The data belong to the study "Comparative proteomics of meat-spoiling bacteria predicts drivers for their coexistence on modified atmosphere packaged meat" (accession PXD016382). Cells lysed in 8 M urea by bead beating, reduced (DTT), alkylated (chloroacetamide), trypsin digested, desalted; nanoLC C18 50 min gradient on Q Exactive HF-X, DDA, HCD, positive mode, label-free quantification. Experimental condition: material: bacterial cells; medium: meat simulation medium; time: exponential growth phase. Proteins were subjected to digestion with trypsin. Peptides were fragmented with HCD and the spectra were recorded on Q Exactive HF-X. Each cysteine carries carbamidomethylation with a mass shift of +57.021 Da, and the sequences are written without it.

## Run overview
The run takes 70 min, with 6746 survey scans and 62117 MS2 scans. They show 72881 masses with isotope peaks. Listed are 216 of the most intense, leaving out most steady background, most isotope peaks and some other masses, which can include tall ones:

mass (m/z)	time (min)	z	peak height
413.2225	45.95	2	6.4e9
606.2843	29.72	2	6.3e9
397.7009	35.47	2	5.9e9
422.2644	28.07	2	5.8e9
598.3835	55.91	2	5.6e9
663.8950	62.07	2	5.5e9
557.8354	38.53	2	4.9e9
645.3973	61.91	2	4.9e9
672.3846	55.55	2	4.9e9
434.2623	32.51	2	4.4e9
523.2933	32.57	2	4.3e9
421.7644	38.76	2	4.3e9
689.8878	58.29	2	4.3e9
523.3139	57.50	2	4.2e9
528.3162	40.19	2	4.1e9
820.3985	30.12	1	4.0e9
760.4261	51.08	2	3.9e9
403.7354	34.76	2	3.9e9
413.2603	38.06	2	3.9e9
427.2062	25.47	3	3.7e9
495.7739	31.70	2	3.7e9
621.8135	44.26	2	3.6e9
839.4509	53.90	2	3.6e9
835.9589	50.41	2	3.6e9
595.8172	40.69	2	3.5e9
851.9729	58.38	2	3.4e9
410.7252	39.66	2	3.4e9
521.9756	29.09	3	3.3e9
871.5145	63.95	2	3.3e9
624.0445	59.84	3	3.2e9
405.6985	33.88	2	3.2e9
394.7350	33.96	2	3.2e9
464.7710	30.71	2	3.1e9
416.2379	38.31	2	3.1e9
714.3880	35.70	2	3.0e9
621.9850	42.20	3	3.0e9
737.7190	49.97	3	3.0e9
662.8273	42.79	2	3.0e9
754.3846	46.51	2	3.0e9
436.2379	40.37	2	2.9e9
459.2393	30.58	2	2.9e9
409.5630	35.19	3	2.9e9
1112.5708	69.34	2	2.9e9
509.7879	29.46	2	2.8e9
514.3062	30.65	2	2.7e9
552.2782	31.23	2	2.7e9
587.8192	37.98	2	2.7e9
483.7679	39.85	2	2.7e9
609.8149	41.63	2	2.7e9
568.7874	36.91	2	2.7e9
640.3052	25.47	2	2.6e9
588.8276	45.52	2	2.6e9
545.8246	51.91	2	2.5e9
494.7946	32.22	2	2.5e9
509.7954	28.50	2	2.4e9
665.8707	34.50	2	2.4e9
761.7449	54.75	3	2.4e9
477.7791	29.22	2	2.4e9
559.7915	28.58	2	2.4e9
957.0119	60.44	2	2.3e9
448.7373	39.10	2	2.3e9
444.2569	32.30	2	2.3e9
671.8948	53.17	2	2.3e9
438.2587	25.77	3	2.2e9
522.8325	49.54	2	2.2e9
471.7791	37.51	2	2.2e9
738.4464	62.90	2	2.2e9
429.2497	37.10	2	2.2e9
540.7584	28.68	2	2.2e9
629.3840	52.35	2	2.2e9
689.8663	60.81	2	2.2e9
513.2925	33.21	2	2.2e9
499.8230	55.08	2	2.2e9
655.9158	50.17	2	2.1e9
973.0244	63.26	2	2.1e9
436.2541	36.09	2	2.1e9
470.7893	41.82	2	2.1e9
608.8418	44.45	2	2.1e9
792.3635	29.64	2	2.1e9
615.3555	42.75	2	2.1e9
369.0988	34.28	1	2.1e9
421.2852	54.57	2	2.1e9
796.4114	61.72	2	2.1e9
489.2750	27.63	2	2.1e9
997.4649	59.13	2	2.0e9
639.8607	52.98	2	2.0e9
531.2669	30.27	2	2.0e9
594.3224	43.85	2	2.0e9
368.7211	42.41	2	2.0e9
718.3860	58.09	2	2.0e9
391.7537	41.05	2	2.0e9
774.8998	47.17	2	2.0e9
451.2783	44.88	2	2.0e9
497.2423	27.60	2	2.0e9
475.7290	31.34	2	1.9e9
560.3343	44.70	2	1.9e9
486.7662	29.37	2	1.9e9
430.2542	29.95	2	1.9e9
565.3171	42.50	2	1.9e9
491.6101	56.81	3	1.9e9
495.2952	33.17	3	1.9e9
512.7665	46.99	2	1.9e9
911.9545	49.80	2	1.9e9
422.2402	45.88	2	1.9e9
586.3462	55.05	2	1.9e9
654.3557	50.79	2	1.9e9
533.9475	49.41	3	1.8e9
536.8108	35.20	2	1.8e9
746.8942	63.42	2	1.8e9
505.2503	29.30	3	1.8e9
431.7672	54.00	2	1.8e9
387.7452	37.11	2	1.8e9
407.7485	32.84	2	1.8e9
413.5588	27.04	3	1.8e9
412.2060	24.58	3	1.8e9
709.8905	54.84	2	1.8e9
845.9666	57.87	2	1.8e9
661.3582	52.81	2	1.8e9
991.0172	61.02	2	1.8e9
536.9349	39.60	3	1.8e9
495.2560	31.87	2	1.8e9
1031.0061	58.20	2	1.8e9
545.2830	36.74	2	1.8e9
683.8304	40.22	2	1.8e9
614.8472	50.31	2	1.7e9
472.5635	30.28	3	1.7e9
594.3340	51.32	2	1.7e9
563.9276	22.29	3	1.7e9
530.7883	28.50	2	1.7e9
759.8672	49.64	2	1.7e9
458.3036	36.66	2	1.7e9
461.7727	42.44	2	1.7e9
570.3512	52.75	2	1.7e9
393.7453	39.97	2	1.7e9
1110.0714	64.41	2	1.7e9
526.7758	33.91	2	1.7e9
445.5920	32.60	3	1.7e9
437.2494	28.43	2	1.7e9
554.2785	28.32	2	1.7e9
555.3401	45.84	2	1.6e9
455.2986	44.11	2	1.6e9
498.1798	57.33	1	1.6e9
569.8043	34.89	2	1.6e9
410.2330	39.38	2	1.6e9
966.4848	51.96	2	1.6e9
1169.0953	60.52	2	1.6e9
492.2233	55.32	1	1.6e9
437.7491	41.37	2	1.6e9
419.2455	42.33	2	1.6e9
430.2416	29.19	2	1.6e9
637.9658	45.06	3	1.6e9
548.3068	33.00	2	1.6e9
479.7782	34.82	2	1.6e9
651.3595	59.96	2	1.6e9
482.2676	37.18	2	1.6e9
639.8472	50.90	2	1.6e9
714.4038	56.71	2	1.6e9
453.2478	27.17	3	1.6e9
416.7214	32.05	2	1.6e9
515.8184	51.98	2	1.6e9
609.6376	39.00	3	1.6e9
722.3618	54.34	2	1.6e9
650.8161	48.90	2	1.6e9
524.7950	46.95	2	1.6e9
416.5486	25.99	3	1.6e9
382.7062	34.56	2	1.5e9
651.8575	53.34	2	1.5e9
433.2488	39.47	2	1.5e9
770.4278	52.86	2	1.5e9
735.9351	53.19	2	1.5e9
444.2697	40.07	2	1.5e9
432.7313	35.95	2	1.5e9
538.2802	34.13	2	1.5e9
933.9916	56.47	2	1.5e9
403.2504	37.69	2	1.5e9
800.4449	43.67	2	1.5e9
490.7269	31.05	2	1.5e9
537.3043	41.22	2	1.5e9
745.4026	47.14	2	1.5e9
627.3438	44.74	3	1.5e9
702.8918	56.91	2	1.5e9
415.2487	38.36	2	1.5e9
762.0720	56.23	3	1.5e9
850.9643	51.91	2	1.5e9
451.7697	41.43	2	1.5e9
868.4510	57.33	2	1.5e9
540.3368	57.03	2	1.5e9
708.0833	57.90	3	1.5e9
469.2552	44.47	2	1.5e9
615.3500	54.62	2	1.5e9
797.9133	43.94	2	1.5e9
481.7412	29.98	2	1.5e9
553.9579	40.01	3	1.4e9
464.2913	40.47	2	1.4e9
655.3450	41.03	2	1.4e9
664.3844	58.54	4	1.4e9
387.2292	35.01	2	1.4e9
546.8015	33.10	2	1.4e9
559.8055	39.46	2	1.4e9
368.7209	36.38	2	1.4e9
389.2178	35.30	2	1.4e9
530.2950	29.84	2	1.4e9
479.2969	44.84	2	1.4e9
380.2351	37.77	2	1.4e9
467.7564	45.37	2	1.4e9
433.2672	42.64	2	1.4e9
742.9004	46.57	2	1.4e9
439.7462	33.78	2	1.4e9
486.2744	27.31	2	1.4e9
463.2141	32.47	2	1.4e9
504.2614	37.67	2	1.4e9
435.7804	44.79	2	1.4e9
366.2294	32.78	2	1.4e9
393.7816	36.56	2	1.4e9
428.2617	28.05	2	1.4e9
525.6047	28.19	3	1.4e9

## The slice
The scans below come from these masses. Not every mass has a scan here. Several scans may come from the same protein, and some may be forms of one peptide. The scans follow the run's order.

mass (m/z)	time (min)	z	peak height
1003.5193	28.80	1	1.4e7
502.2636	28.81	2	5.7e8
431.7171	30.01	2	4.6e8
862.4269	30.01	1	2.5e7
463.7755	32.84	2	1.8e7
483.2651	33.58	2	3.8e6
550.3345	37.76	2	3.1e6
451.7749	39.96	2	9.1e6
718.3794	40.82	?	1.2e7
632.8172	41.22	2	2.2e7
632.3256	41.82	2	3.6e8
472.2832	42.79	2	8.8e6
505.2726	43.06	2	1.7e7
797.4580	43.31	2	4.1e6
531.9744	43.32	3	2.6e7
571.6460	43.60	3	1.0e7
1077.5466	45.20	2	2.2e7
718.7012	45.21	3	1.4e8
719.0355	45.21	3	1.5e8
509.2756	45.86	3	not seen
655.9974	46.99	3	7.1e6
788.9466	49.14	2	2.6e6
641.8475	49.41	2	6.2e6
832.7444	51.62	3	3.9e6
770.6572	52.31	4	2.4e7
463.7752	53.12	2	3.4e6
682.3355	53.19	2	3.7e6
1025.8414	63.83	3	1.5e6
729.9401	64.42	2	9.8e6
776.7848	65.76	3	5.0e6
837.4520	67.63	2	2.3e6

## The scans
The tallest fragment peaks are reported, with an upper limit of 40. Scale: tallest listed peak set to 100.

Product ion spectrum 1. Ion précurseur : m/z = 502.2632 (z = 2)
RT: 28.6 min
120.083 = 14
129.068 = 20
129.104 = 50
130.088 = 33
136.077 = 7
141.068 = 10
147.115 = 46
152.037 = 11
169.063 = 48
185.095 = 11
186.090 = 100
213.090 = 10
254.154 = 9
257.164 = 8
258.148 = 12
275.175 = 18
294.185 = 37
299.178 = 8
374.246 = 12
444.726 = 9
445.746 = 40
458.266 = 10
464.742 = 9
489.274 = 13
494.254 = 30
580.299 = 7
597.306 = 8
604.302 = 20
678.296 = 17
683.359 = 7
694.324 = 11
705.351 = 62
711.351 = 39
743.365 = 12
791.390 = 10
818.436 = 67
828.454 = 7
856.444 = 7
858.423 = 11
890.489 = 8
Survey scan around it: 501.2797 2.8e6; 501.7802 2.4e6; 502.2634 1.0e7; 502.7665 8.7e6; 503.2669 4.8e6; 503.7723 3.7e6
Ranking:
* GQLTDDVQK, 99%
From: BMP family ABC transporter substrate-binding protein (CKN69_12515, A0A2R8A1H4)
Peak labels: b2 at 186.090 | y7 at 818.436 | y6 at 705.351 | y1-H2O at 129.104 | b2-NH3 at 169.063 | y1 at 147.115 | y1-NH3 at 130.088 | y5 at 604.302 | y2 at 275.175 | y4 at 489.274 | y2-NH3 at 258.148 | y3 at 374.246 | y8-H2O^2+ at 464.742 | b3 at 299.178 | y2-H2O at 257.164

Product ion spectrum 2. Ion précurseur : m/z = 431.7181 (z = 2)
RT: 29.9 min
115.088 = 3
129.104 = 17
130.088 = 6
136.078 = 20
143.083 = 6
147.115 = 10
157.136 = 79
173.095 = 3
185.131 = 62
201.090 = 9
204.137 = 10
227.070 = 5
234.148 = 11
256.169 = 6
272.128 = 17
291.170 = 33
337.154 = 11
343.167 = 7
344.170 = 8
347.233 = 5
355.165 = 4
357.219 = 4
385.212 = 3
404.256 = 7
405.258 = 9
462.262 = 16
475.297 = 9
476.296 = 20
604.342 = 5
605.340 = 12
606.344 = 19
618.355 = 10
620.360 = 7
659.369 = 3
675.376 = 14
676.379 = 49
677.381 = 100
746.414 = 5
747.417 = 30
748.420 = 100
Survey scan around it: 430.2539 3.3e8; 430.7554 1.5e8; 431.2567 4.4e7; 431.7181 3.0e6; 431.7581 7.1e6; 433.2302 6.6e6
Ranking:
* EDGVDLSK, 90%
From: BMP family ABC transporter substrate-binding protein (CKN69_12515, A0A2R8A1H4)
Peak labels: y1-H2O at 129.104 | y4 at 462.262 | y2 at 234.148 | y1 at 147.115 | y6 at 618.355 | y1-NH3 at 130.088 | b2-H2O at 227.070 | y3 at 347.233
Probably mixed in: IAAEAISGK (2+, m/z 430.25): b2 at 185.131 | y2 at 204.137 | b3 at 256.169 | y3 at 291.170 | b4 at 385.212 | y4 at 404.256 | y5 at 475.297 | y6 at 604.342 | y7 at 675.376 | y8 at 746.414

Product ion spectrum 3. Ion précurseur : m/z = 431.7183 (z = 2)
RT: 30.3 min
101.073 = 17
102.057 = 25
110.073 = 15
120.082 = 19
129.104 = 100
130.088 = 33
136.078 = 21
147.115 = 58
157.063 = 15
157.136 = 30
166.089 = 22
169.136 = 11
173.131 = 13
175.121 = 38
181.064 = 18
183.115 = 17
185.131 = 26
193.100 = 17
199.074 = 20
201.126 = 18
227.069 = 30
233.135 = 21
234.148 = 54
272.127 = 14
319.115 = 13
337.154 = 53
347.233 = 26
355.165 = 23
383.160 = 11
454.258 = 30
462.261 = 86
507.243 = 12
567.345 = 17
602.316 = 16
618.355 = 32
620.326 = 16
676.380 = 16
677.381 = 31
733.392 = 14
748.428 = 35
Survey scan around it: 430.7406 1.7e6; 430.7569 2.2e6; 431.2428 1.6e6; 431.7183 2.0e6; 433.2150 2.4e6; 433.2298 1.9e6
Same precursor as scan 2 and at about the same time. The peaks in common include that scan's y1, y2, y3, y4 and y6.
Ranking:
* EDGVDLSK, 98%
From: BMP family ABC transporter substrate-binding protein (CKN69_12515, A0A2R8A1H4)
Peak labels: y1-H2O at 129.104 | y4 at 462.261 | y1 at 147.115 | y2 at 234.148 | y1-NH3 at 130.088 | y6 at 618.355 | b2-H2O at 227.069 | y3 at 347.233 | a1 at 102.057 | internal DGV at 272.127 | b4-H2O at 383.160

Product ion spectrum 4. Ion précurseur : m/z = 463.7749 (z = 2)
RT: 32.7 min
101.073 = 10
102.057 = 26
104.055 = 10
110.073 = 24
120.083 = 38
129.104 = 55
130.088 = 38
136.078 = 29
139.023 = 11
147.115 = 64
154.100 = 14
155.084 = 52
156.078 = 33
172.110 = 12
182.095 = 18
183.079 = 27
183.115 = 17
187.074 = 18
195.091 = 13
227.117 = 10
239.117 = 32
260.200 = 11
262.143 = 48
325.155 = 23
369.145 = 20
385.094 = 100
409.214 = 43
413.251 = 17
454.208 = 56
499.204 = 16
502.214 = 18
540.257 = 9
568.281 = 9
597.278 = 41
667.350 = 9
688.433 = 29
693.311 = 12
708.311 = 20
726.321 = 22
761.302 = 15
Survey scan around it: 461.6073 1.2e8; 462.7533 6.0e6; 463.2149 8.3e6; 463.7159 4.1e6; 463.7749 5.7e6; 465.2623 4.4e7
Ranking:
* THSLEVLK, 99%
From: NUDIX hydrolase (CKN69_05905, A0A7Z8G542)
Peak labels: y1 at 147.115 | y1-H2O at 129.104 | y1-NH3 at 130.088 | b2 at 239.117 | y6 at 688.433 | imm E at 102.057 | imm H at 110.073 | y7^2+ at 413.251 | y2 at 260.200 | b5 at 568.281 | b6 at 667.350
Probably mixed in: QAEGMFDK (2+, m/z 463.21): y2 at 262.143 | y3 at 409.214 | y4 at 540.257 | y5 at 597.278 | y6 at 726.321

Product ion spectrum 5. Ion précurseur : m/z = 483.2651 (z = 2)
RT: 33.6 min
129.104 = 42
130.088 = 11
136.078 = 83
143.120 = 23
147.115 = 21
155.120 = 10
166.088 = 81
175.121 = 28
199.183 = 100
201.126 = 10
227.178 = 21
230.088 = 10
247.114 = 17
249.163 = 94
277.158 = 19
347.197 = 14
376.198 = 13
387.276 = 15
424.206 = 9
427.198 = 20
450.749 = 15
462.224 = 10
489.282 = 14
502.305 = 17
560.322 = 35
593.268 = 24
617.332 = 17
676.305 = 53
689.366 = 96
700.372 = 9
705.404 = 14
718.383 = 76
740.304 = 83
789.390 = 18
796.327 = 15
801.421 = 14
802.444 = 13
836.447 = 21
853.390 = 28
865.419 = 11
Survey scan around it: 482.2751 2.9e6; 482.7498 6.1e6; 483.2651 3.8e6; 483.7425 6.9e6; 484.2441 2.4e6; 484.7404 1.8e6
Ranking:
* YIEAISNR, 99%
From: TetR/AcrR family transcriptional regulator (CKN69_05450, A0A5F0N1D6)
Peak labels: y6 at 689.366 | a2 at 249.163 | imm Y at 136.078 | y5 at 560.322 | y1 at 175.121 | b2 at 277.158 | y4 at 489.282 | y3 at 376.198 | y7 at 802.444
Probably mixed in: IIM[+15.9949]MDAEK (2+, m/z 483.74): y1 at 147.115 | b2 at 227.178 | y3 at 347.197 | y4 at 462.224 | y5 at 593.268 | y6 at 740.304 | y7 at 853.390

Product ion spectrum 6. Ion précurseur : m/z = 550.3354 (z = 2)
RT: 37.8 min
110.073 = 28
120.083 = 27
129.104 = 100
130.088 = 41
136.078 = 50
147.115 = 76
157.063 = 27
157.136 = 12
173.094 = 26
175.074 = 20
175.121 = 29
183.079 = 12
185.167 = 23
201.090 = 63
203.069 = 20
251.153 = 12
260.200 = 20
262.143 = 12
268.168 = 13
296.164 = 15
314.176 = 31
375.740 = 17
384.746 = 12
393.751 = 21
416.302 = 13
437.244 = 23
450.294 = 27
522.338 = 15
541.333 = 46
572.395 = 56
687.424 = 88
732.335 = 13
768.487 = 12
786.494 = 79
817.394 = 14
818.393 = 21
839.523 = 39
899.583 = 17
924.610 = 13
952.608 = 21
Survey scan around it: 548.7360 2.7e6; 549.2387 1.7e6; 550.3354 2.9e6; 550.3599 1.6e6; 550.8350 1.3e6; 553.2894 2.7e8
Ranking:
* EAIVDGVIKR, 99%
From: TetR/AcrR family transcriptional regulator (CKN69_05450, A0A5F0N1D6)
Peak labels: y6 at 687.424 | y7 at 786.494 | b2 at 201.090 | y5 at 572.395 | prec-H2O^2+ at 541.333 | b3 at 314.176 | y1 at 175.121 | y8^2+ at 450.294 | a2 at 173.094 | y9-H2O at 952.608 | y7^2+ at 393.751 | y8 at 899.583 | b3-H2O at 296.164 | y3 at 416.302 | y7-H2O at 768.487 | b2-H2O at 183.079 | y7-H2O^2+ at 384.746

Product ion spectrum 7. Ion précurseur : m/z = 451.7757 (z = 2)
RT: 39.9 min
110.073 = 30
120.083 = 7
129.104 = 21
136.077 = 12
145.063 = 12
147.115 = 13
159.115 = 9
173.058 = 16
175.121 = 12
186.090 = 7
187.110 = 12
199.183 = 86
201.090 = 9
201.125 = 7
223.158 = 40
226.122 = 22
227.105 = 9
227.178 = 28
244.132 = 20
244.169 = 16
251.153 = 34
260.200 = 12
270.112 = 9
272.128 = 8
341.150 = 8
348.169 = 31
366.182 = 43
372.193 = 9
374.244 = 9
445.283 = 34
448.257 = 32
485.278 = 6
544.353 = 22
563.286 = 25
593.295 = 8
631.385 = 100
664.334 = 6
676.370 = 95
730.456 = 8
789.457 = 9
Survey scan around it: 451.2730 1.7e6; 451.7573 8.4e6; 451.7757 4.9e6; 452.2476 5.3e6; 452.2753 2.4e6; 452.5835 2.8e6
Ranking:
* LILDTATR, 99%
From: TetR/AcrR family transcriptional regulator (CKN69_05450, A0A5F0N1D6)
Peak labels: y6 at 676.370 | a2 at 199.183 | y4 at 448.257 | b2 at 227.178 | y5 at 563.286 | y1 at 175.121 | y7 at 789.457

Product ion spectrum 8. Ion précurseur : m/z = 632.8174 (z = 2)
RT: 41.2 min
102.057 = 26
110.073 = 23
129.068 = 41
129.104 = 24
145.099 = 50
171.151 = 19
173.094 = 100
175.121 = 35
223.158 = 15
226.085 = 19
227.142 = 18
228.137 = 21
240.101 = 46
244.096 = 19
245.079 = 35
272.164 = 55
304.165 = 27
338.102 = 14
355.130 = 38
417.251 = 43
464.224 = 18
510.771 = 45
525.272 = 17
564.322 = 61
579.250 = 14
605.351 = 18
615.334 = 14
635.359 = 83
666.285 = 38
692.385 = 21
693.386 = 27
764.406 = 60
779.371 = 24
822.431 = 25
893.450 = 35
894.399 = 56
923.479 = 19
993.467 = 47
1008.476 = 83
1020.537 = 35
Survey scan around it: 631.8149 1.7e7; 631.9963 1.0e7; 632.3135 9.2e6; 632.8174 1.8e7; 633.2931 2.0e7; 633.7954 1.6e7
Ranking:
* TAVVDISN[+0.9840]DAMK, 98%
From: BMP family ABC transporter substrate-binding protein (CKN69_12515, A0A2R8A1H4)
Peak labels: b2 at 173.094 | y8 at 894.399 | b3 at 272.164 | a2 at 145.099 | y9 at 993.467 | y6 at 666.285 | y1-H2O at 129.104 | y7 at 779.371 | y4 at 464.224 | y5 at 579.250

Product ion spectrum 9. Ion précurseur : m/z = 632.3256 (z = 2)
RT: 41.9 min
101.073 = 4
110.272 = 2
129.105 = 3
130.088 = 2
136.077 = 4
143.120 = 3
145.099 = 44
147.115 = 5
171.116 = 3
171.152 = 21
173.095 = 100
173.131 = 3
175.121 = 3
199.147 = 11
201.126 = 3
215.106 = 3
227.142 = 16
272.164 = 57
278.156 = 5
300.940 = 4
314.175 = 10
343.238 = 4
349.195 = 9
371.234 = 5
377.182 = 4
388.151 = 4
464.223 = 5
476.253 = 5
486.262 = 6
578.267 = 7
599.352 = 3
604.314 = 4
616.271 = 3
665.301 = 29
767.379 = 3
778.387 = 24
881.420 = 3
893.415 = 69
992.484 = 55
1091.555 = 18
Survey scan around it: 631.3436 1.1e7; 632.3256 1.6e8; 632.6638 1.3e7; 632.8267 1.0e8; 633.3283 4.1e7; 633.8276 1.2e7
Compared with scan 8, this peptide measures about 0.98 Da lighter. Shared peaks include that scan's b2, b3 and y4. Moved by the same mass: that scan's y5 to 578.267, y6 to 665.301, y7 to 778.387, y8 to 893.415, y9 to 992.484.
Ranking:
* TAVVDISNDAMK, 99%
From: BMP family ABC transporter substrate-binding protein (CKN69_12515, A0A2R8A1H4)
Peak labels: b2 at 173.095 | y8 at 893.415 | b3 at 272.164 | y9 at 992.484 | a2 at 145.099 | y6 at 665.301 | y7 at 778.387 | internal VV-CO at 171.152 | y10 at 1091.555 | internal VV at 199.147 | internal VVD at 314.175 | y3 at 349.195 | y5 at 578.267 | b5 at 486.262 | y2 at 278.156 | b4 at 371.234 | y1 at 147.115 | y4 at 464.223 | internal SNDA at 388.151 | a4 at 343.238 | internal AV at 171.116 | b6 at 599.352 | y1-H2O at 129.105 | internal AV-CO at 143.120 | internal IS at 201.126 | internal VD at 215.106 | internal IS-CO at 173.131 | y1-NH3 at 130.088

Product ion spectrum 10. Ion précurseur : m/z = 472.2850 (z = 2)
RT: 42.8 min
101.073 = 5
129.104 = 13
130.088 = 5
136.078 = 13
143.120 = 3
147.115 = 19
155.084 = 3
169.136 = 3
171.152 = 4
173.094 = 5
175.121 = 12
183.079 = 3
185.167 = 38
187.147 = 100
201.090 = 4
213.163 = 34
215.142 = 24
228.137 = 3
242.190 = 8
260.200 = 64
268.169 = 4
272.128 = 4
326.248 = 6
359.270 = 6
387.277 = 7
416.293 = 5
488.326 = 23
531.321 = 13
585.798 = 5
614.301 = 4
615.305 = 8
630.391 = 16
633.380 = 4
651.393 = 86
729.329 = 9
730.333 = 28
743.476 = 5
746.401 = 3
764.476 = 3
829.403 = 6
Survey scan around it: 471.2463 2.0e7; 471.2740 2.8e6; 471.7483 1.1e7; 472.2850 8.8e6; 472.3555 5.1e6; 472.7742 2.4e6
Compared with scan 6, the neutral mass is about 156.10 Da lighter. Recurring here: scan 6's b2. Moved by the same mass: scan 6's y3 to 260.200 (y2 here), y5 to 416.293 (y4 here), y6 to 531.321 (y5 here), y7 to 630.391 (y6 here), y8 to 743.476 (y7 here).
Ranking:
* EAIVDGVIK, 99%
From: TetR/AcrR family transcriptional regulator (CKN69_05450, A0A5F0N1D6)
Peak labels: y2 at 260.200 | y1 at 147.115 | y6 at 630.391 | y5 at 531.321 | y1-H2O at 129.104 | y2-H2O at 242.190 | y3 at 359.270 | y4 at 416.293 | y1-NH3 at 130.088 | a2 at 173.094 | y7 at 743.476 | b2 at 201.090 | internal VDG at 272.128 | b2-H2O at 183.079

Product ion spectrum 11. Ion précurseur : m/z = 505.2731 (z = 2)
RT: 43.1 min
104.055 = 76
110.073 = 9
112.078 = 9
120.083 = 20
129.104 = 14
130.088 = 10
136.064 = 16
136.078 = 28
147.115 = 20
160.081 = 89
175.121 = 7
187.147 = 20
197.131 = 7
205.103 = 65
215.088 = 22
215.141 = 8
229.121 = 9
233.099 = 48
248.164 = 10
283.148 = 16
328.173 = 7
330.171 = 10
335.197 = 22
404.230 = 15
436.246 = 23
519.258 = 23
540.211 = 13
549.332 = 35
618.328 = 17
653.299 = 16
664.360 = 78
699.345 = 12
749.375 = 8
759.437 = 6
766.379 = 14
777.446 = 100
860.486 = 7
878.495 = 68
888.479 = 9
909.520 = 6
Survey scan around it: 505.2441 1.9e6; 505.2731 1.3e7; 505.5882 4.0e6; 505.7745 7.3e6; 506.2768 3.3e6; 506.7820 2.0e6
Ranking:
* MTIDLTSTK, 99%
From: NUDIX hydrolase (CKN69_05905, A0A7Z8G542)
Peak labels: y7 at 777.446 | y6 at 664.360 | imm M at 104.055 | y8 at 878.495 | a2 at 205.103 | b2 at 233.099 | y5 at 549.332 | y4 at 436.246 | y3 at 335.197 | b2-H2O at 215.088 | internal TI-CO at 187.147 | y1 at 147.115 | y1-H2O at 129.104 | internal TID at 330.171 | y1-NH3 at 130.088 | y2 at 248.164 | internal ID at 229.121 | internal TI at 215.141 | b3-H2O at 328.173 | y8-H2O at 860.486 | internal TI-H2O at 197.131 | y7-H2O at 759.437
Probably mixed in: SEHADILMVDTAGR (3+, m/z 505.59): y1 at 175.121 | y4 at 404.230 | y5 at 519.258 | b5 at 540.211 | y6 at 618.328 | b6 at 653.299 | y7 at 749.375 | b7 at 766.379

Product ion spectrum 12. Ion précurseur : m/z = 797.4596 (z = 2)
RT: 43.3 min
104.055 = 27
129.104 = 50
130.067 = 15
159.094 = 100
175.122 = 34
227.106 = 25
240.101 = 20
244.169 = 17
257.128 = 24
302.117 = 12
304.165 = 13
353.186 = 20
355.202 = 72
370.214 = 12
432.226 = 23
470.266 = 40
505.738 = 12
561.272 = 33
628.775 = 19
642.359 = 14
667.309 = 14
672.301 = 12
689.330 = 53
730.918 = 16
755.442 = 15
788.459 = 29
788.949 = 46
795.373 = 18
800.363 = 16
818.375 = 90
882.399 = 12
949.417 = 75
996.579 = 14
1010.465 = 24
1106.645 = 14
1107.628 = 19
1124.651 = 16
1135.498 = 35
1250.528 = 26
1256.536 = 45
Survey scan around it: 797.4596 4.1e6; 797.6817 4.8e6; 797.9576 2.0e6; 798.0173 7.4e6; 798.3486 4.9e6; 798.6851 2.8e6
Ranking:
* QQIIDGKIEVPEKP, 90%
From: BMP family ABC transporter substrate-binding protein (CKN69_12515, A0A2R8A1H4)
Peak labels: y3-H2O at 355.202 | prec-NH3^2+ at 788.949 | y4 at 470.266 | prec-H2O^2+ at 788.459 | b2 at 257.128 | b2-NH3 at 240.101 | b3-NH3 at 353.186 | b10-NH3 at 1107.628 | y2 at 244.169 | b10 at 1124.651 | b13-H2O^2+ at 730.918 | b10-H2O at 1106.645 | y9 at 996.579 | b3 at 370.214
Probably mixed in: IGETHEGASQMDWMEQEQER (3+, m/z 797.68): y1 at 175.122 | y2 at 304.165 | y3 at 432.226 | y4 at 561.272 | b6 at 667.309 | y5 at 689.330 | b8 at 795.373 | y6 at 818.375 | y7 at 949.417 | b10 at 1010.465 | y8 at 1135.498 | y9 at 1250.528 | b12 at 1256.536

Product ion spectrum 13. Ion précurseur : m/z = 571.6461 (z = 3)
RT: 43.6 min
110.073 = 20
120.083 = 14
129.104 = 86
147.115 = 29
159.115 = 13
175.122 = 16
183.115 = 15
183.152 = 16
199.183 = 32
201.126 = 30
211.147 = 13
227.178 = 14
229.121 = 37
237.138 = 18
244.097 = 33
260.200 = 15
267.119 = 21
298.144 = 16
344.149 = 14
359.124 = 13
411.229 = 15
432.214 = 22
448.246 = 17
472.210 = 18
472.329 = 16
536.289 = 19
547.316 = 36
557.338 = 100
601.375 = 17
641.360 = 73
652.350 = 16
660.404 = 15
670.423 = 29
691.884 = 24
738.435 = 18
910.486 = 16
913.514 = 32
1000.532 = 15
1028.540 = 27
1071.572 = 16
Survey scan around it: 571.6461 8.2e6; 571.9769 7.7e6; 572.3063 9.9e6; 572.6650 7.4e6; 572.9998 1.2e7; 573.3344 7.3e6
Ranking:
* SDKTPLAFDHEAIIR, 99%
From: NUDIX hydrolase (CKN69_05905, A0A7Z8G542)
Peak labels: y11^2+ at 641.360 | y12^2+ at 691.884 | b4 at 432.214 | imm H at 110.073 | y9^2+ at 536.289 | y6 at 738.435 | y5 at 601.375 | y4 at 472.329 | y9 at 1071.572 | y1 at 175.122 | y8 at 1000.532 | imm F at 120.083

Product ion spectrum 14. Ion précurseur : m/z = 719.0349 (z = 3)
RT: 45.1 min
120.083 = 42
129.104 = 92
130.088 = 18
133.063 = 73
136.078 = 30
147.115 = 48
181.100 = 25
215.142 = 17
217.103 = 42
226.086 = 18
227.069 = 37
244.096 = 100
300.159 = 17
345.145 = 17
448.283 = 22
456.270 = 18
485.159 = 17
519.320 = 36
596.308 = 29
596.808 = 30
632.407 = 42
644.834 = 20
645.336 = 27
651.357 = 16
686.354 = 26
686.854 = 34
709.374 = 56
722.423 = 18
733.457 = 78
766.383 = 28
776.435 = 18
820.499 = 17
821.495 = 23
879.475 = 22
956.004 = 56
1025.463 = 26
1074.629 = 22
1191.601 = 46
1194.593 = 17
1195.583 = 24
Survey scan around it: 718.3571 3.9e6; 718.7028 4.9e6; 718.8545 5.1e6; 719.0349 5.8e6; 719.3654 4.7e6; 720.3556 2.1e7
Ranking:
* DQTEEGKYEGGNLTLASTLK selected as M+1, 90%
From: BMP family ABC transporter substrate-binding protein (CKN69_12515, A0A2R8A1H4)
Peak labels: b2 at 244.096 | y1-H2O at 129.104 | y7 at 733.457 | y18^2+ at 956.004 | y1 at 147.115 | y6 at 632.407 | b2-NH3 at 227.069 | y5 at 519.320 | imm Y at 136.078 | y4 at 448.283 | y11 at 1074.629 | b2-H2O at 226.086 | y1-NH3 at 130.088 | y15^2+ at 776.435 | b3 at 345.145 | internal LT at 215.142

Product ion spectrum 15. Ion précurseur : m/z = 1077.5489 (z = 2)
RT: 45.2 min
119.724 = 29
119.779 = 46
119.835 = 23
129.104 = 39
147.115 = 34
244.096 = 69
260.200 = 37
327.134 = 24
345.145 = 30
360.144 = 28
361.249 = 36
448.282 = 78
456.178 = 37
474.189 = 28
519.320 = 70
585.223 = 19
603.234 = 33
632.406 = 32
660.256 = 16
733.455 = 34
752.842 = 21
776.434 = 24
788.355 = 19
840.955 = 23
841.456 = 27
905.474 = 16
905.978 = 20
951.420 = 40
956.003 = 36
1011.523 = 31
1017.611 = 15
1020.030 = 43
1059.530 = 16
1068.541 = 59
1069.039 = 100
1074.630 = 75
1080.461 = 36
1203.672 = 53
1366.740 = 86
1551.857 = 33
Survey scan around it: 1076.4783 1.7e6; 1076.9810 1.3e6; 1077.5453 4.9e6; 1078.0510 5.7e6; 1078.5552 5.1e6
Ranking:
* DQTEEGKYEGGNLTLASTLK, 99%
From: BMP family ABC transporter substrate-binding protein (CKN69_12515, A0A2R8A1H4)
Peak labels: prec-NH3^2+ at 1069.039 | y13 at 1366.740 | y4 at 448.282 | y11 at 1074.630 | y5 at 519.320 | b2 at 244.096 | prec-H2O^2+ at 1068.541 | y12 at 1203.672 | y19^2+ at 1020.030 | b8 at 951.420 | y1-H2O at 129.104 | y2 at 260.200 | b4-H2O at 456.178 | b9 at 1080.461 | y3 at 361.249 | y18^2+ at 956.003 | y1 at 147.115 | y7 at 733.455 | y15 at 1551.857 | b5 at 603.234 | y6 at 632.406 | y19-NH3^2+ at 1011.523 | b3 at 345.145 | internal TEE at 360.144 | b4 at 474.189 | y16^2+ M+1 at 841.456 | y15^2+ at 776.434 | b3-H2O at 327.134 | y16^2+ at 840.955 | b14-H2O^2+ at 752.842 | y17^2+ M+1 at 905.978 | b7 at 788.355 | b5-H2O at 585.223 | y17^2+ at 905.474 | b6 at 660.256 | y10 at 1017.611

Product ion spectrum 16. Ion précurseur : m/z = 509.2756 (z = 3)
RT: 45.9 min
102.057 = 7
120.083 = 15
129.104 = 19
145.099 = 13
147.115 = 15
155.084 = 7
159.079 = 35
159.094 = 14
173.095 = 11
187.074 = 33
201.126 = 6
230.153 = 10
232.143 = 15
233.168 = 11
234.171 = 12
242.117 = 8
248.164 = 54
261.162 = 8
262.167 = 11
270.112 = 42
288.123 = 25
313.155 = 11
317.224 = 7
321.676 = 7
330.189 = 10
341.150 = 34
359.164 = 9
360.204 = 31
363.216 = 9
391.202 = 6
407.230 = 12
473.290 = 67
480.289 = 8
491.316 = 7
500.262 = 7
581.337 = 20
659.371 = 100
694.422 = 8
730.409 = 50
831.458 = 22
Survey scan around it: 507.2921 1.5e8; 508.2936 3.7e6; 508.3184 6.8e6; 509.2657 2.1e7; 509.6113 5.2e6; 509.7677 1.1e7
Ranking:
* DKFPGGETLTYGLK, 90%
From: BMP family ABC transporter substrate-binding protein (CKN69_12515, A0A2R8A1H4)
Peak labels: y5 at 581.337 | y1-H2O at 129.104 | y1 at 147.115 | imm F at 120.083 | y6 at 694.422 | y4 at 480.289 | y3 at 317.224 | imm E at 102.057 | b3 at 391.202
Probably mixed in: DATAWLQGR (2+, m/z 509.27): b2 at 187.074 | y2 at 232.143 | b3 at 288.123 | b4 at 359.164 | y3 at 360.204 | y4 at 473.290 | y5 at 659.371 | y6 at 730.409 | y7 at 831.458

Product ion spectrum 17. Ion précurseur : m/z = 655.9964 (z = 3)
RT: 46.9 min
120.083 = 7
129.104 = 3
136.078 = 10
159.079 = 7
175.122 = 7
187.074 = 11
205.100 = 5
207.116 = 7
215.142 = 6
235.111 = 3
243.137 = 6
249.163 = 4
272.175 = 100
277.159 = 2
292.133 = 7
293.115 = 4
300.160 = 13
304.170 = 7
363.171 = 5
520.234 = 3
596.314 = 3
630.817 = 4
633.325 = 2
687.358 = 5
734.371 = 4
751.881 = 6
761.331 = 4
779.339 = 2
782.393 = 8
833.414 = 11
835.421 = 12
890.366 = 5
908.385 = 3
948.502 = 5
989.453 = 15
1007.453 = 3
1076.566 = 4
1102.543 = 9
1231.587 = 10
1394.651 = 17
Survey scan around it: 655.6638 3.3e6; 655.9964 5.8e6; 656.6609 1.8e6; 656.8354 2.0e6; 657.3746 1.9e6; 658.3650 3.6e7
Ranking:
* DAIYEIGSFSQPNRDPR selected as M+1, 90%
From: NUDIX hydrolase (CKN69_05905, A0A7Z8G542)
Peak labels: y2 at 272.175 | b3 at 300.160 | b2 at 187.074 | y14^2+ at 833.414 | imm Y at 136.078 | y1 at 175.122 | imm F at 120.083 | internal SF-CO at 207.116 | internal GSF at 292.133 | a2 at 159.079 | internal EI at 243.137 | y13^2+ at 751.881 | internal EI-CO at 215.142 | internal FSQ at 363.171 | y12^2+ at 687.358 | internal YE at 293.115 | y11^2+ at 630.817 | internal IY-CO at 249.163 | internal SF at 235.111 | internal IY at 277.159

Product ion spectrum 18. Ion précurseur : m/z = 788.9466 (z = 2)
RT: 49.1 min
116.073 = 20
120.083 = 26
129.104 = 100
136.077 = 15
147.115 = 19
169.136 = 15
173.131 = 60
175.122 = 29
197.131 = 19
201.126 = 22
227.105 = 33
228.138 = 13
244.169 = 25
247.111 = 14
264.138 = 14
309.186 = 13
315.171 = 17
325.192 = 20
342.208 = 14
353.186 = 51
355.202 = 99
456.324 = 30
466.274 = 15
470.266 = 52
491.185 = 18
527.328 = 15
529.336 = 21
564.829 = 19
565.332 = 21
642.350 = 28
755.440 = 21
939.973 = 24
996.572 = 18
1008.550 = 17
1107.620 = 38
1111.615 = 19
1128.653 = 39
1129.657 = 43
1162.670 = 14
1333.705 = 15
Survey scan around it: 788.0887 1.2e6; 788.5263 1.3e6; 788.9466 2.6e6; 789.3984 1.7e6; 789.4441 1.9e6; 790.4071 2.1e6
Against scan 12, this peptide measures about 17.03 Da lighter. Recurring here: scan 12's y2 and y4. Moved by the same mass: scan 12's b3 to 353.186, b10 to 1107.620.
Ranking:
* [-17.0265]-QQIIDGKIEVPEKP, 99%
From: BMP family ABC transporter substrate-binding protein (CKN69_12515, A0A2R8A1H4)
Peak labels: y3-H2O at 355.202 | y4 at 470.266 | b3 at 353.186 | b10 at 1107.620 | y2 at 244.169 | a3 at 325.192 | y1 at 116.073 | y10 at 1111.615 | b9 at 1008.550 | b12 at 1333.705 | b4 at 466.274 | internal IID at 342.208

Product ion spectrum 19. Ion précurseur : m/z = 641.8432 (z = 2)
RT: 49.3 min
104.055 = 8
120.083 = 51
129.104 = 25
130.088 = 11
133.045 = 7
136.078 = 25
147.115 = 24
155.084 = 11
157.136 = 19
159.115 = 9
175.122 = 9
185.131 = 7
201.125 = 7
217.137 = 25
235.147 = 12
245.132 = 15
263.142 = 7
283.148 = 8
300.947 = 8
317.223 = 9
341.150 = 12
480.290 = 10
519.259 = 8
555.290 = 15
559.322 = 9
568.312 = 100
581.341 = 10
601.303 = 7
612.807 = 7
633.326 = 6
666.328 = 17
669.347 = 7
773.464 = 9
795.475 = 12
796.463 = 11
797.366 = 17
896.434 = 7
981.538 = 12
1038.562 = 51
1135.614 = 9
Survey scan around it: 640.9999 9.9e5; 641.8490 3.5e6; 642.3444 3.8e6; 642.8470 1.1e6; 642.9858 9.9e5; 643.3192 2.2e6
Against scan 16, the neutral mass is about 243.13 Da lighter. Shared peaks include scan 16's y1, y3, y4 and y5.
Ranking:
* FPGGETLTYGLK, 90%
From: BMP family ABC transporter substrate-binding protein (CKN69_12515, A0A2R8A1H4)
Peak labels: y11^2+ at 568.312 | imm F at 120.083 | y10 at 1038.562 | a2 at 217.137 | y1-H2O at 129.104 | imm Y at 136.078 | y1 at 147.115 | b2 at 245.132 | y7 at 795.475 | y9 at 981.538 | internal PGGE at 341.150 | internal PG at 155.084 | y1-NH3 at 130.088 | y5 at 581.341 | y4 at 480.290 | y11 at 1135.614 | y3 at 317.223

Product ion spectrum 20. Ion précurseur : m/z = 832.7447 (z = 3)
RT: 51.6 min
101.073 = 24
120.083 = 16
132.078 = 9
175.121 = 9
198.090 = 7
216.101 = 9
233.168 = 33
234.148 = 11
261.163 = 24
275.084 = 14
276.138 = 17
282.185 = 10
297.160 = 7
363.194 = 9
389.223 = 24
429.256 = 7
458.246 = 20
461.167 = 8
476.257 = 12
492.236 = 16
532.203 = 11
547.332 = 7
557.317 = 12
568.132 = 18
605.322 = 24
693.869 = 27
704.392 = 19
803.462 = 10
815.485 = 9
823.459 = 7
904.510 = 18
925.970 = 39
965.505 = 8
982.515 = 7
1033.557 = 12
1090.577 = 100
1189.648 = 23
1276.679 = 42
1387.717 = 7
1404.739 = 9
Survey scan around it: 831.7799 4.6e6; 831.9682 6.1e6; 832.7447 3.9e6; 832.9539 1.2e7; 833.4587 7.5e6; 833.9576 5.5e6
Ranking:
* NCWALPGGFVDKQEATTATCLR selected as M+1, 60%
From: NUDIX hydrolase (CKN69_05905, A0A7Z8G542), if the peptide is right
Peak labels: y17^2+ at 925.970 | imm Q at 101.073 | imm F at 120.083 | b2 at 275.084 | b4 at 532.203 | y1 at 175.121 | b3 at 461.167 | y18^2+ at 982.515

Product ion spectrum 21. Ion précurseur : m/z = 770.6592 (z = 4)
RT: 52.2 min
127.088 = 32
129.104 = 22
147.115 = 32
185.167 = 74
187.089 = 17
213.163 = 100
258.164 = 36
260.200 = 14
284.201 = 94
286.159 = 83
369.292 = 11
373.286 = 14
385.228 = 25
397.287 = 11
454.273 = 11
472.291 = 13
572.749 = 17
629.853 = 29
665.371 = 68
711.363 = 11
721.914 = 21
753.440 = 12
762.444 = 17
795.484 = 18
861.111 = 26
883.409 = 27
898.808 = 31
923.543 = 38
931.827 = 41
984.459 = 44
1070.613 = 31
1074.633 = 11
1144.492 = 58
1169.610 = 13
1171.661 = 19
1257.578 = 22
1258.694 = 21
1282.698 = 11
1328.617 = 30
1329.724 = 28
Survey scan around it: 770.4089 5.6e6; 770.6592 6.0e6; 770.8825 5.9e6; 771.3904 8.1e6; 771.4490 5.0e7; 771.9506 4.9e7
Ranking:
* VWVIGVDRDQTEEGKYEGGNLTLASTLK selected as M+1, 35%
* VWVIGVDRDQ[+0.9840]TEEGKYEGGNLTLASTLK, 20%
From: BMP family ABC transporter substrate-binding protein (CKN69_12515, A0A2R8A1H4), if the peptide is right
Peak labels (best match): b2 at 286.159 | y26^3+ at 931.827 | a2 at 258.164 | y1 at 147.115 | y25^3+ at 898.808 | y24^3+ at 861.111 | b3 at 385.228 | y1-H2O at 129.104 | y2 at 260.200 | y11 at 1074.633

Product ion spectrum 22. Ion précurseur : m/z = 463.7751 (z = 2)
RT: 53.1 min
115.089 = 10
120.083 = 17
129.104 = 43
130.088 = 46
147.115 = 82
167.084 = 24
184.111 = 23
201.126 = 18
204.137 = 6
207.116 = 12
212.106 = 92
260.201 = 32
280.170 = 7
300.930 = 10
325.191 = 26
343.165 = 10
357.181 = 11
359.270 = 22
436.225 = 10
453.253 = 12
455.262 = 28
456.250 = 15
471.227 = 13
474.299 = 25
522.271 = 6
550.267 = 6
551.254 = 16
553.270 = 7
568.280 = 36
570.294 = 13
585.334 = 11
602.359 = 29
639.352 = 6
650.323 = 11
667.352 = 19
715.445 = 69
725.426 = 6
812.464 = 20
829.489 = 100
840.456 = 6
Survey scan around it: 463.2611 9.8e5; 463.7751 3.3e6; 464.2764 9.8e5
The same precursor as scan 4, but 20 min later. Recurring here: scan 4's b5, b6, y1 and y2.
Ranking:
* THSLEVLK, 90%
From: NUDIX hydrolase (CKN69_05905, A0A7Z8G542)
Peak labels: y1 at 147.115 | y1-NH3 at 130.088 | y1-H2O at 129.104 | b5 at 568.280 | y2 at 260.201 | prec-NH3^2+ at 455.262 | y3 at 359.270 | b6 at 667.352 | a6 at 639.352 | b5-H2O at 550.267

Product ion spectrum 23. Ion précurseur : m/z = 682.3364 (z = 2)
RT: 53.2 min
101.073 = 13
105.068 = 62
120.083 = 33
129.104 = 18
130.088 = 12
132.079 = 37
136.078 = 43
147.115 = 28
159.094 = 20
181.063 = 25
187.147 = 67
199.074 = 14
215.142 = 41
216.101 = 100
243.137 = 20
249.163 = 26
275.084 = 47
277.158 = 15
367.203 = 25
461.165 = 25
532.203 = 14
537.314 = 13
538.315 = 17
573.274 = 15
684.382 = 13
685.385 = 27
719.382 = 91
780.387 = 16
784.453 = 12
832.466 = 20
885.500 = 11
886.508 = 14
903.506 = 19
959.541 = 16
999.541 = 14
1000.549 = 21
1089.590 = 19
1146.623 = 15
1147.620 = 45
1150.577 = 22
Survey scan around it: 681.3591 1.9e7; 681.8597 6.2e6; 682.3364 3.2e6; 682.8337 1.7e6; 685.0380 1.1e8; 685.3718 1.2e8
Ranking:
* NCWALPGGFVDK, 90%
From: NUDIX hydrolase (CKN69_05905, A0A7Z8G542)
Peak labels: y7 at 719.382 | b2 at 275.084 | imm F at 120.083 | y1 at 147.115 | b3 at 461.165 | imm W at 159.094 | y8 at 832.466 | y9 at 903.506 | y10 at 1089.590 | y1-H2O at 129.104 | internal PGGFVD at 573.274 | b4 at 532.203 | y1-NH3 at 130.088 | y9-H2O at 885.500

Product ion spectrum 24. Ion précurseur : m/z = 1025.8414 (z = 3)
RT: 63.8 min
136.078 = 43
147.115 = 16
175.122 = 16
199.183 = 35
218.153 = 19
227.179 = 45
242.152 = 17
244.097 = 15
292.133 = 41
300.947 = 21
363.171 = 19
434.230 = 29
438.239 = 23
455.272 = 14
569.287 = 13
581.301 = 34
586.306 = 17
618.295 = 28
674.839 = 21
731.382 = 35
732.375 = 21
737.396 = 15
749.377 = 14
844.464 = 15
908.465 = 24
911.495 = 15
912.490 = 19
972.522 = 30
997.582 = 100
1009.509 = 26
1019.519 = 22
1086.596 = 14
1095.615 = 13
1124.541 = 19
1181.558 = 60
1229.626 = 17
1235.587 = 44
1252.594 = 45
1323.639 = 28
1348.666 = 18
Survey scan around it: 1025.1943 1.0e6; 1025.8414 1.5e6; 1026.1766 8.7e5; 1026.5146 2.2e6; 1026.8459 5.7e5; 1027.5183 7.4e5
Ranking:
* QLAAAMYNSGIDIIYQAAGDTGNGVFSEAK, 99%
From: BMP family ABC transporter substrate-binding protein (CKN69_12515, A0A2R8A1H4)
Peak labels: y12 at 1181.558 | internal II at 227.179 | y13 at 1252.594 | b12 at 1235.587 | imm Y at 136.078 | internal YQ at 292.133 | internal II-CO at 199.183 | y5 at 581.301 | y4 at 434.230 | y14 at 1323.639 | y13-NH3^2+ at 618.295 | y10 at 1009.509 | y9 at 908.465 | b5-NH3 at 438.239 | y2 at 218.153 | y11 at 1124.541 | internal YQA at 363.171 | b13 at 1348.666 | b2 at 242.152 | b6 at 586.306 | y1 at 147.115 | internal AGD at 244.097 | y7 at 737.396 | b7 at 749.377 | b5 at 455.272 | b6-NH3 at 569.287

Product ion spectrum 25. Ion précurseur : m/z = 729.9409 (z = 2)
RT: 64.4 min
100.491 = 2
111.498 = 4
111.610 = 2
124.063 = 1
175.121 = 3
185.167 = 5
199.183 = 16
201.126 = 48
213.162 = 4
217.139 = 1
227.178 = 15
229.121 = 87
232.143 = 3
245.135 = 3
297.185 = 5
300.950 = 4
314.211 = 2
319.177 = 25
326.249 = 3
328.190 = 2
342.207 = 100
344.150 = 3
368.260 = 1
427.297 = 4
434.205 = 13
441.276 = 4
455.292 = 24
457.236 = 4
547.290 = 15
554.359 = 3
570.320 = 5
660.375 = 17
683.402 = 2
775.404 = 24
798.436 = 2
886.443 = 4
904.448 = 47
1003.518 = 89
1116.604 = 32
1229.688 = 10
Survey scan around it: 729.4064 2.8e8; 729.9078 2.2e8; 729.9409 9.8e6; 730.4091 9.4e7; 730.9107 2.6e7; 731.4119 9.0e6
Ranking: none found

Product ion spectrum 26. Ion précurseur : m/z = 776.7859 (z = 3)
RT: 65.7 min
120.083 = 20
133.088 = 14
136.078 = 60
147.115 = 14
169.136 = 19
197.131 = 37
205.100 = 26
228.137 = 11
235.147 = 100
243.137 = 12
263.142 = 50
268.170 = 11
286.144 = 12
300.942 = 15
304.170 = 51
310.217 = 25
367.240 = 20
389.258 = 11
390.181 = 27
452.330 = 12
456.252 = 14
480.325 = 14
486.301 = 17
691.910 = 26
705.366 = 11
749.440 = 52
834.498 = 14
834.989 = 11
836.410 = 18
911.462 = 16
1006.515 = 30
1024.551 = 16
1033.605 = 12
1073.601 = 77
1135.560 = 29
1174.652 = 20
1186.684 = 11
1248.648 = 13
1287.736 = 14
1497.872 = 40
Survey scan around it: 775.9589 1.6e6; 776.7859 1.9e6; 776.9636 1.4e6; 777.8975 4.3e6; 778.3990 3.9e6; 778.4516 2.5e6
Ranking:
* YVLDGIGLPILSDDLIENIKK, 90%
From: TetR/AcrR family transcriptional regulator (CKN69_05450, A0A5F0N1D6)
Peak labels: a2 at 235.147 | imm Y at 136.078 | y13^2+ at 749.440 | b2 at 263.142 | y13 at 1497.872 | y12-H2O^2+ at 691.910 | y10 at 1174.652 | y11 at 1287.736 | y15^2+ at 834.498 | y1 at 147.115 | internal LDG at 286.144 | y19^2+ at 1033.605 | internal GIG at 228.137
Probably mixed in: GLPVLPTEFLPELK (2+, m/z 776.97): b3 at 268.170 | b4 at 367.240 | b5 at 480.325 | y4 at 486.301 | y9 at 1073.601 | y10 at 1186.684

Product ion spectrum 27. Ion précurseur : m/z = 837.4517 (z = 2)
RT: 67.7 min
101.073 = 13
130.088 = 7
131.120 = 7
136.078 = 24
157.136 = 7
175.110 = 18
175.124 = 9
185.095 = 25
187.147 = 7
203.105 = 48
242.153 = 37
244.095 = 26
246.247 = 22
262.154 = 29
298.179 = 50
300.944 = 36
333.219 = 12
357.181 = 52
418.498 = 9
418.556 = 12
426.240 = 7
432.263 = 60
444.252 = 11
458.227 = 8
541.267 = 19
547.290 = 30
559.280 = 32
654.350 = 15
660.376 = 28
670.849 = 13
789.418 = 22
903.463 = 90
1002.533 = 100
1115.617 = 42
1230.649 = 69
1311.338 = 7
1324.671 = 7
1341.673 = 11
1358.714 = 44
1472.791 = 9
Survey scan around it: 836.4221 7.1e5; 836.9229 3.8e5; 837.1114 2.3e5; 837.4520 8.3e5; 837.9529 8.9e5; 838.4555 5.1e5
Ranking:
* TTIQDIVNELDGLSR, 99%
From: TetR/AcrR family transcriptional regulator (CKN69_05450, A0A5F0N1D6)
Peak labels: y9 at 1002.533 | y8 at 903.463 | y11 at 1230.649 | y4 at 432.263 | internal IQD at 357.181 | b3-H2O at 298.179 | b2 at 203.105 | y12 at 1358.714 | y10 at 1115.617 | internal IQ at 242.153 | b5 at 559.280 | y5 at 547.290 | y2 at 262.154 | y6 at 660.376 | internal QD at 244.095 | b2-H2O at 185.095 | y7 at 789.418 | b5-H2O at 541.267 | a2 at 175.110 | b6-H2O at 654.350 | y12-H2O^2+ at 670.849 | imm Q at 101.073 | b4 at 444.252 | y12-NH3 at 1341.673 | y1 at 175.124 | internal TIQD at 458.227 | b4-H2O at 426.240

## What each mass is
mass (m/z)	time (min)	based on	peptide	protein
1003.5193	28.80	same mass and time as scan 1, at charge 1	GQLTDDVQK	BMP family ABC transporter substrate-binding protein (A0A2R8A1H4)
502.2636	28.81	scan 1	GQLTDDVQK	BMP family ABC transporter substrate-binding protein (A0A2R8A1H4)
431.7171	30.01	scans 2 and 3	EDGVDLSK	BMP family ABC transporter substrate-binding protein (A0A2R8A1H4)
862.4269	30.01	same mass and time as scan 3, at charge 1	EDGVDLSK	BMP family ABC transporter substrate-binding protein (A0A2R8A1H4)
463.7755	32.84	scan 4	THSLEVLK	NUDIX hydrolase (A0A7Z8G542)
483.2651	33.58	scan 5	YIEAISNR	TetR/AcrR family transcriptional regulator (A0A5F0N1D6)
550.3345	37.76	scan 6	EAIVDGVIKR	TetR/AcrR family transcriptional regulator (A0A5F0N1D6)
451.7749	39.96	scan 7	LILDTATR	TetR/AcrR family transcriptional regulator (A0A5F0N1D6)
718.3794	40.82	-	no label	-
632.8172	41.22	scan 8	TAVVDISN[+0.9840]DAMK	BMP family ABC transporter substrate-binding protein (A0A2R8A1H4)
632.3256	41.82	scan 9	TAVVDISNDAMK	BMP family ABC transporter substrate-binding protein (A0A2R8A1H4)
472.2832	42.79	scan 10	EAIVDGVIK	TetR/AcrR family transcriptional regulator (A0A5F0N1D6)
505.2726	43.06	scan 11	MTIDLTSTK	NUDIX hydrolase (A0A7Z8G542)
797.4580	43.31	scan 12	QQIIDGKIEVPEKP	BMP family ABC transporter substrate-binding protein (A0A2R8A1H4)
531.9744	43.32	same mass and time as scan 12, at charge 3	QQIIDGKIEVPEKP	BMP family ABC transporter substrate-binding protein (A0A2R8A1H4)
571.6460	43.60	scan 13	SDKTPLAFDHEAIIR	NUDIX hydrolase (A0A7Z8G542)
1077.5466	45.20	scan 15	DQTEEGKYEGGNLTLASTLK	BMP family ABC transporter substrate-binding protein (A0A2R8A1H4)
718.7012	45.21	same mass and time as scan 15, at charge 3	DQTEEGKYEGGNLTLASTLK	BMP family ABC transporter substrate-binding protein (A0A2R8A1H4)
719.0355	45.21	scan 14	DQTEEGKYEGGNLTLASTLK selected as M+1	BMP family ABC transporter substrate-binding protein (A0A2R8A1H4)
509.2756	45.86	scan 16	DKFPGGETLTYGLK	BMP family ABC transporter substrate-binding protein (A0A2R8A1H4)
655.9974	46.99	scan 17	DAIYEIGSFSQPNRDPR selected as M+1	NUDIX hydrolase (A0A7Z8G542)
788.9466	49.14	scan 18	[-17.0265]-QQIIDGKIEVPEKP	BMP family ABC transporter substrate-binding protein (A0A2R8A1H4)
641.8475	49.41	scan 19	FPGGETLTYGLK	BMP family ABC transporter substrate-binding protein (A0A2R8A1H4)
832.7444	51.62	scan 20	NCWALPGGFVDKQEATTATCLR selected as M+1 (uncertain)	NUDIX hydrolase (A0A7Z8G542), if the peptide is right
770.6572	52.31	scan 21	VWVIGVDRDQTEEGKYEGGNLTLASTLK selected as M+1 (only a guess)	BMP family ABC transporter substrate-binding protein (A0A2R8A1H4), if the peptide is right
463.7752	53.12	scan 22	THSLEVLK	NUDIX hydrolase (A0A7Z8G542)
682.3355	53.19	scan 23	NCWALPGGFVDK	NUDIX hydrolase (A0A7Z8G542)
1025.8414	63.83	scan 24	QLAAAMYNSGIDIIYQAAGDTGNGVFSEAK	BMP family ABC transporter substrate-binding protein (A0A2R8A1H4)
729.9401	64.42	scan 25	no label	-
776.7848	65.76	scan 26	YVLDGIGLPILSDDLIENIKK	TetR/AcrR family transcriptional regulator (A0A5F0N1D6)
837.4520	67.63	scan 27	TTIQDIVNELDGLSR	TetR/AcrR family transcriptional regulator (A0A5F0N1D6)

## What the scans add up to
- Scans 1, 2, 3, 8, 9, 12, 14, 15, 16, 18, 19 and 24: 8 peptides of BMP family ABC transporter substrate-binding protein (CKN69_12515, A0A2R8A1H4). These scans cover residues 214-243, 262-281, 285-327 and 334-347 of its 347 residues. Scan 21 may belong here too.
- Scans 4, 11, 13, 17, 22 and 23: 5 peptides of NUDIX hydrolase (CKN69_05905, A0A7Z8G542). These scans cover residues 69-80, 103-119, 167-190 and 212-219 of its 224 residues. Scan 20 may belong here too.
- Scans 5, 6, 7, 10, 26 and 27: 6 peptides of TetR/AcrR family transcriptional regulator (CKN69_05450, A0A5F0N1D6). These scans cover residues 13-20, 30-44, 55-64, 71-78 and 186-206 of its 218 residues.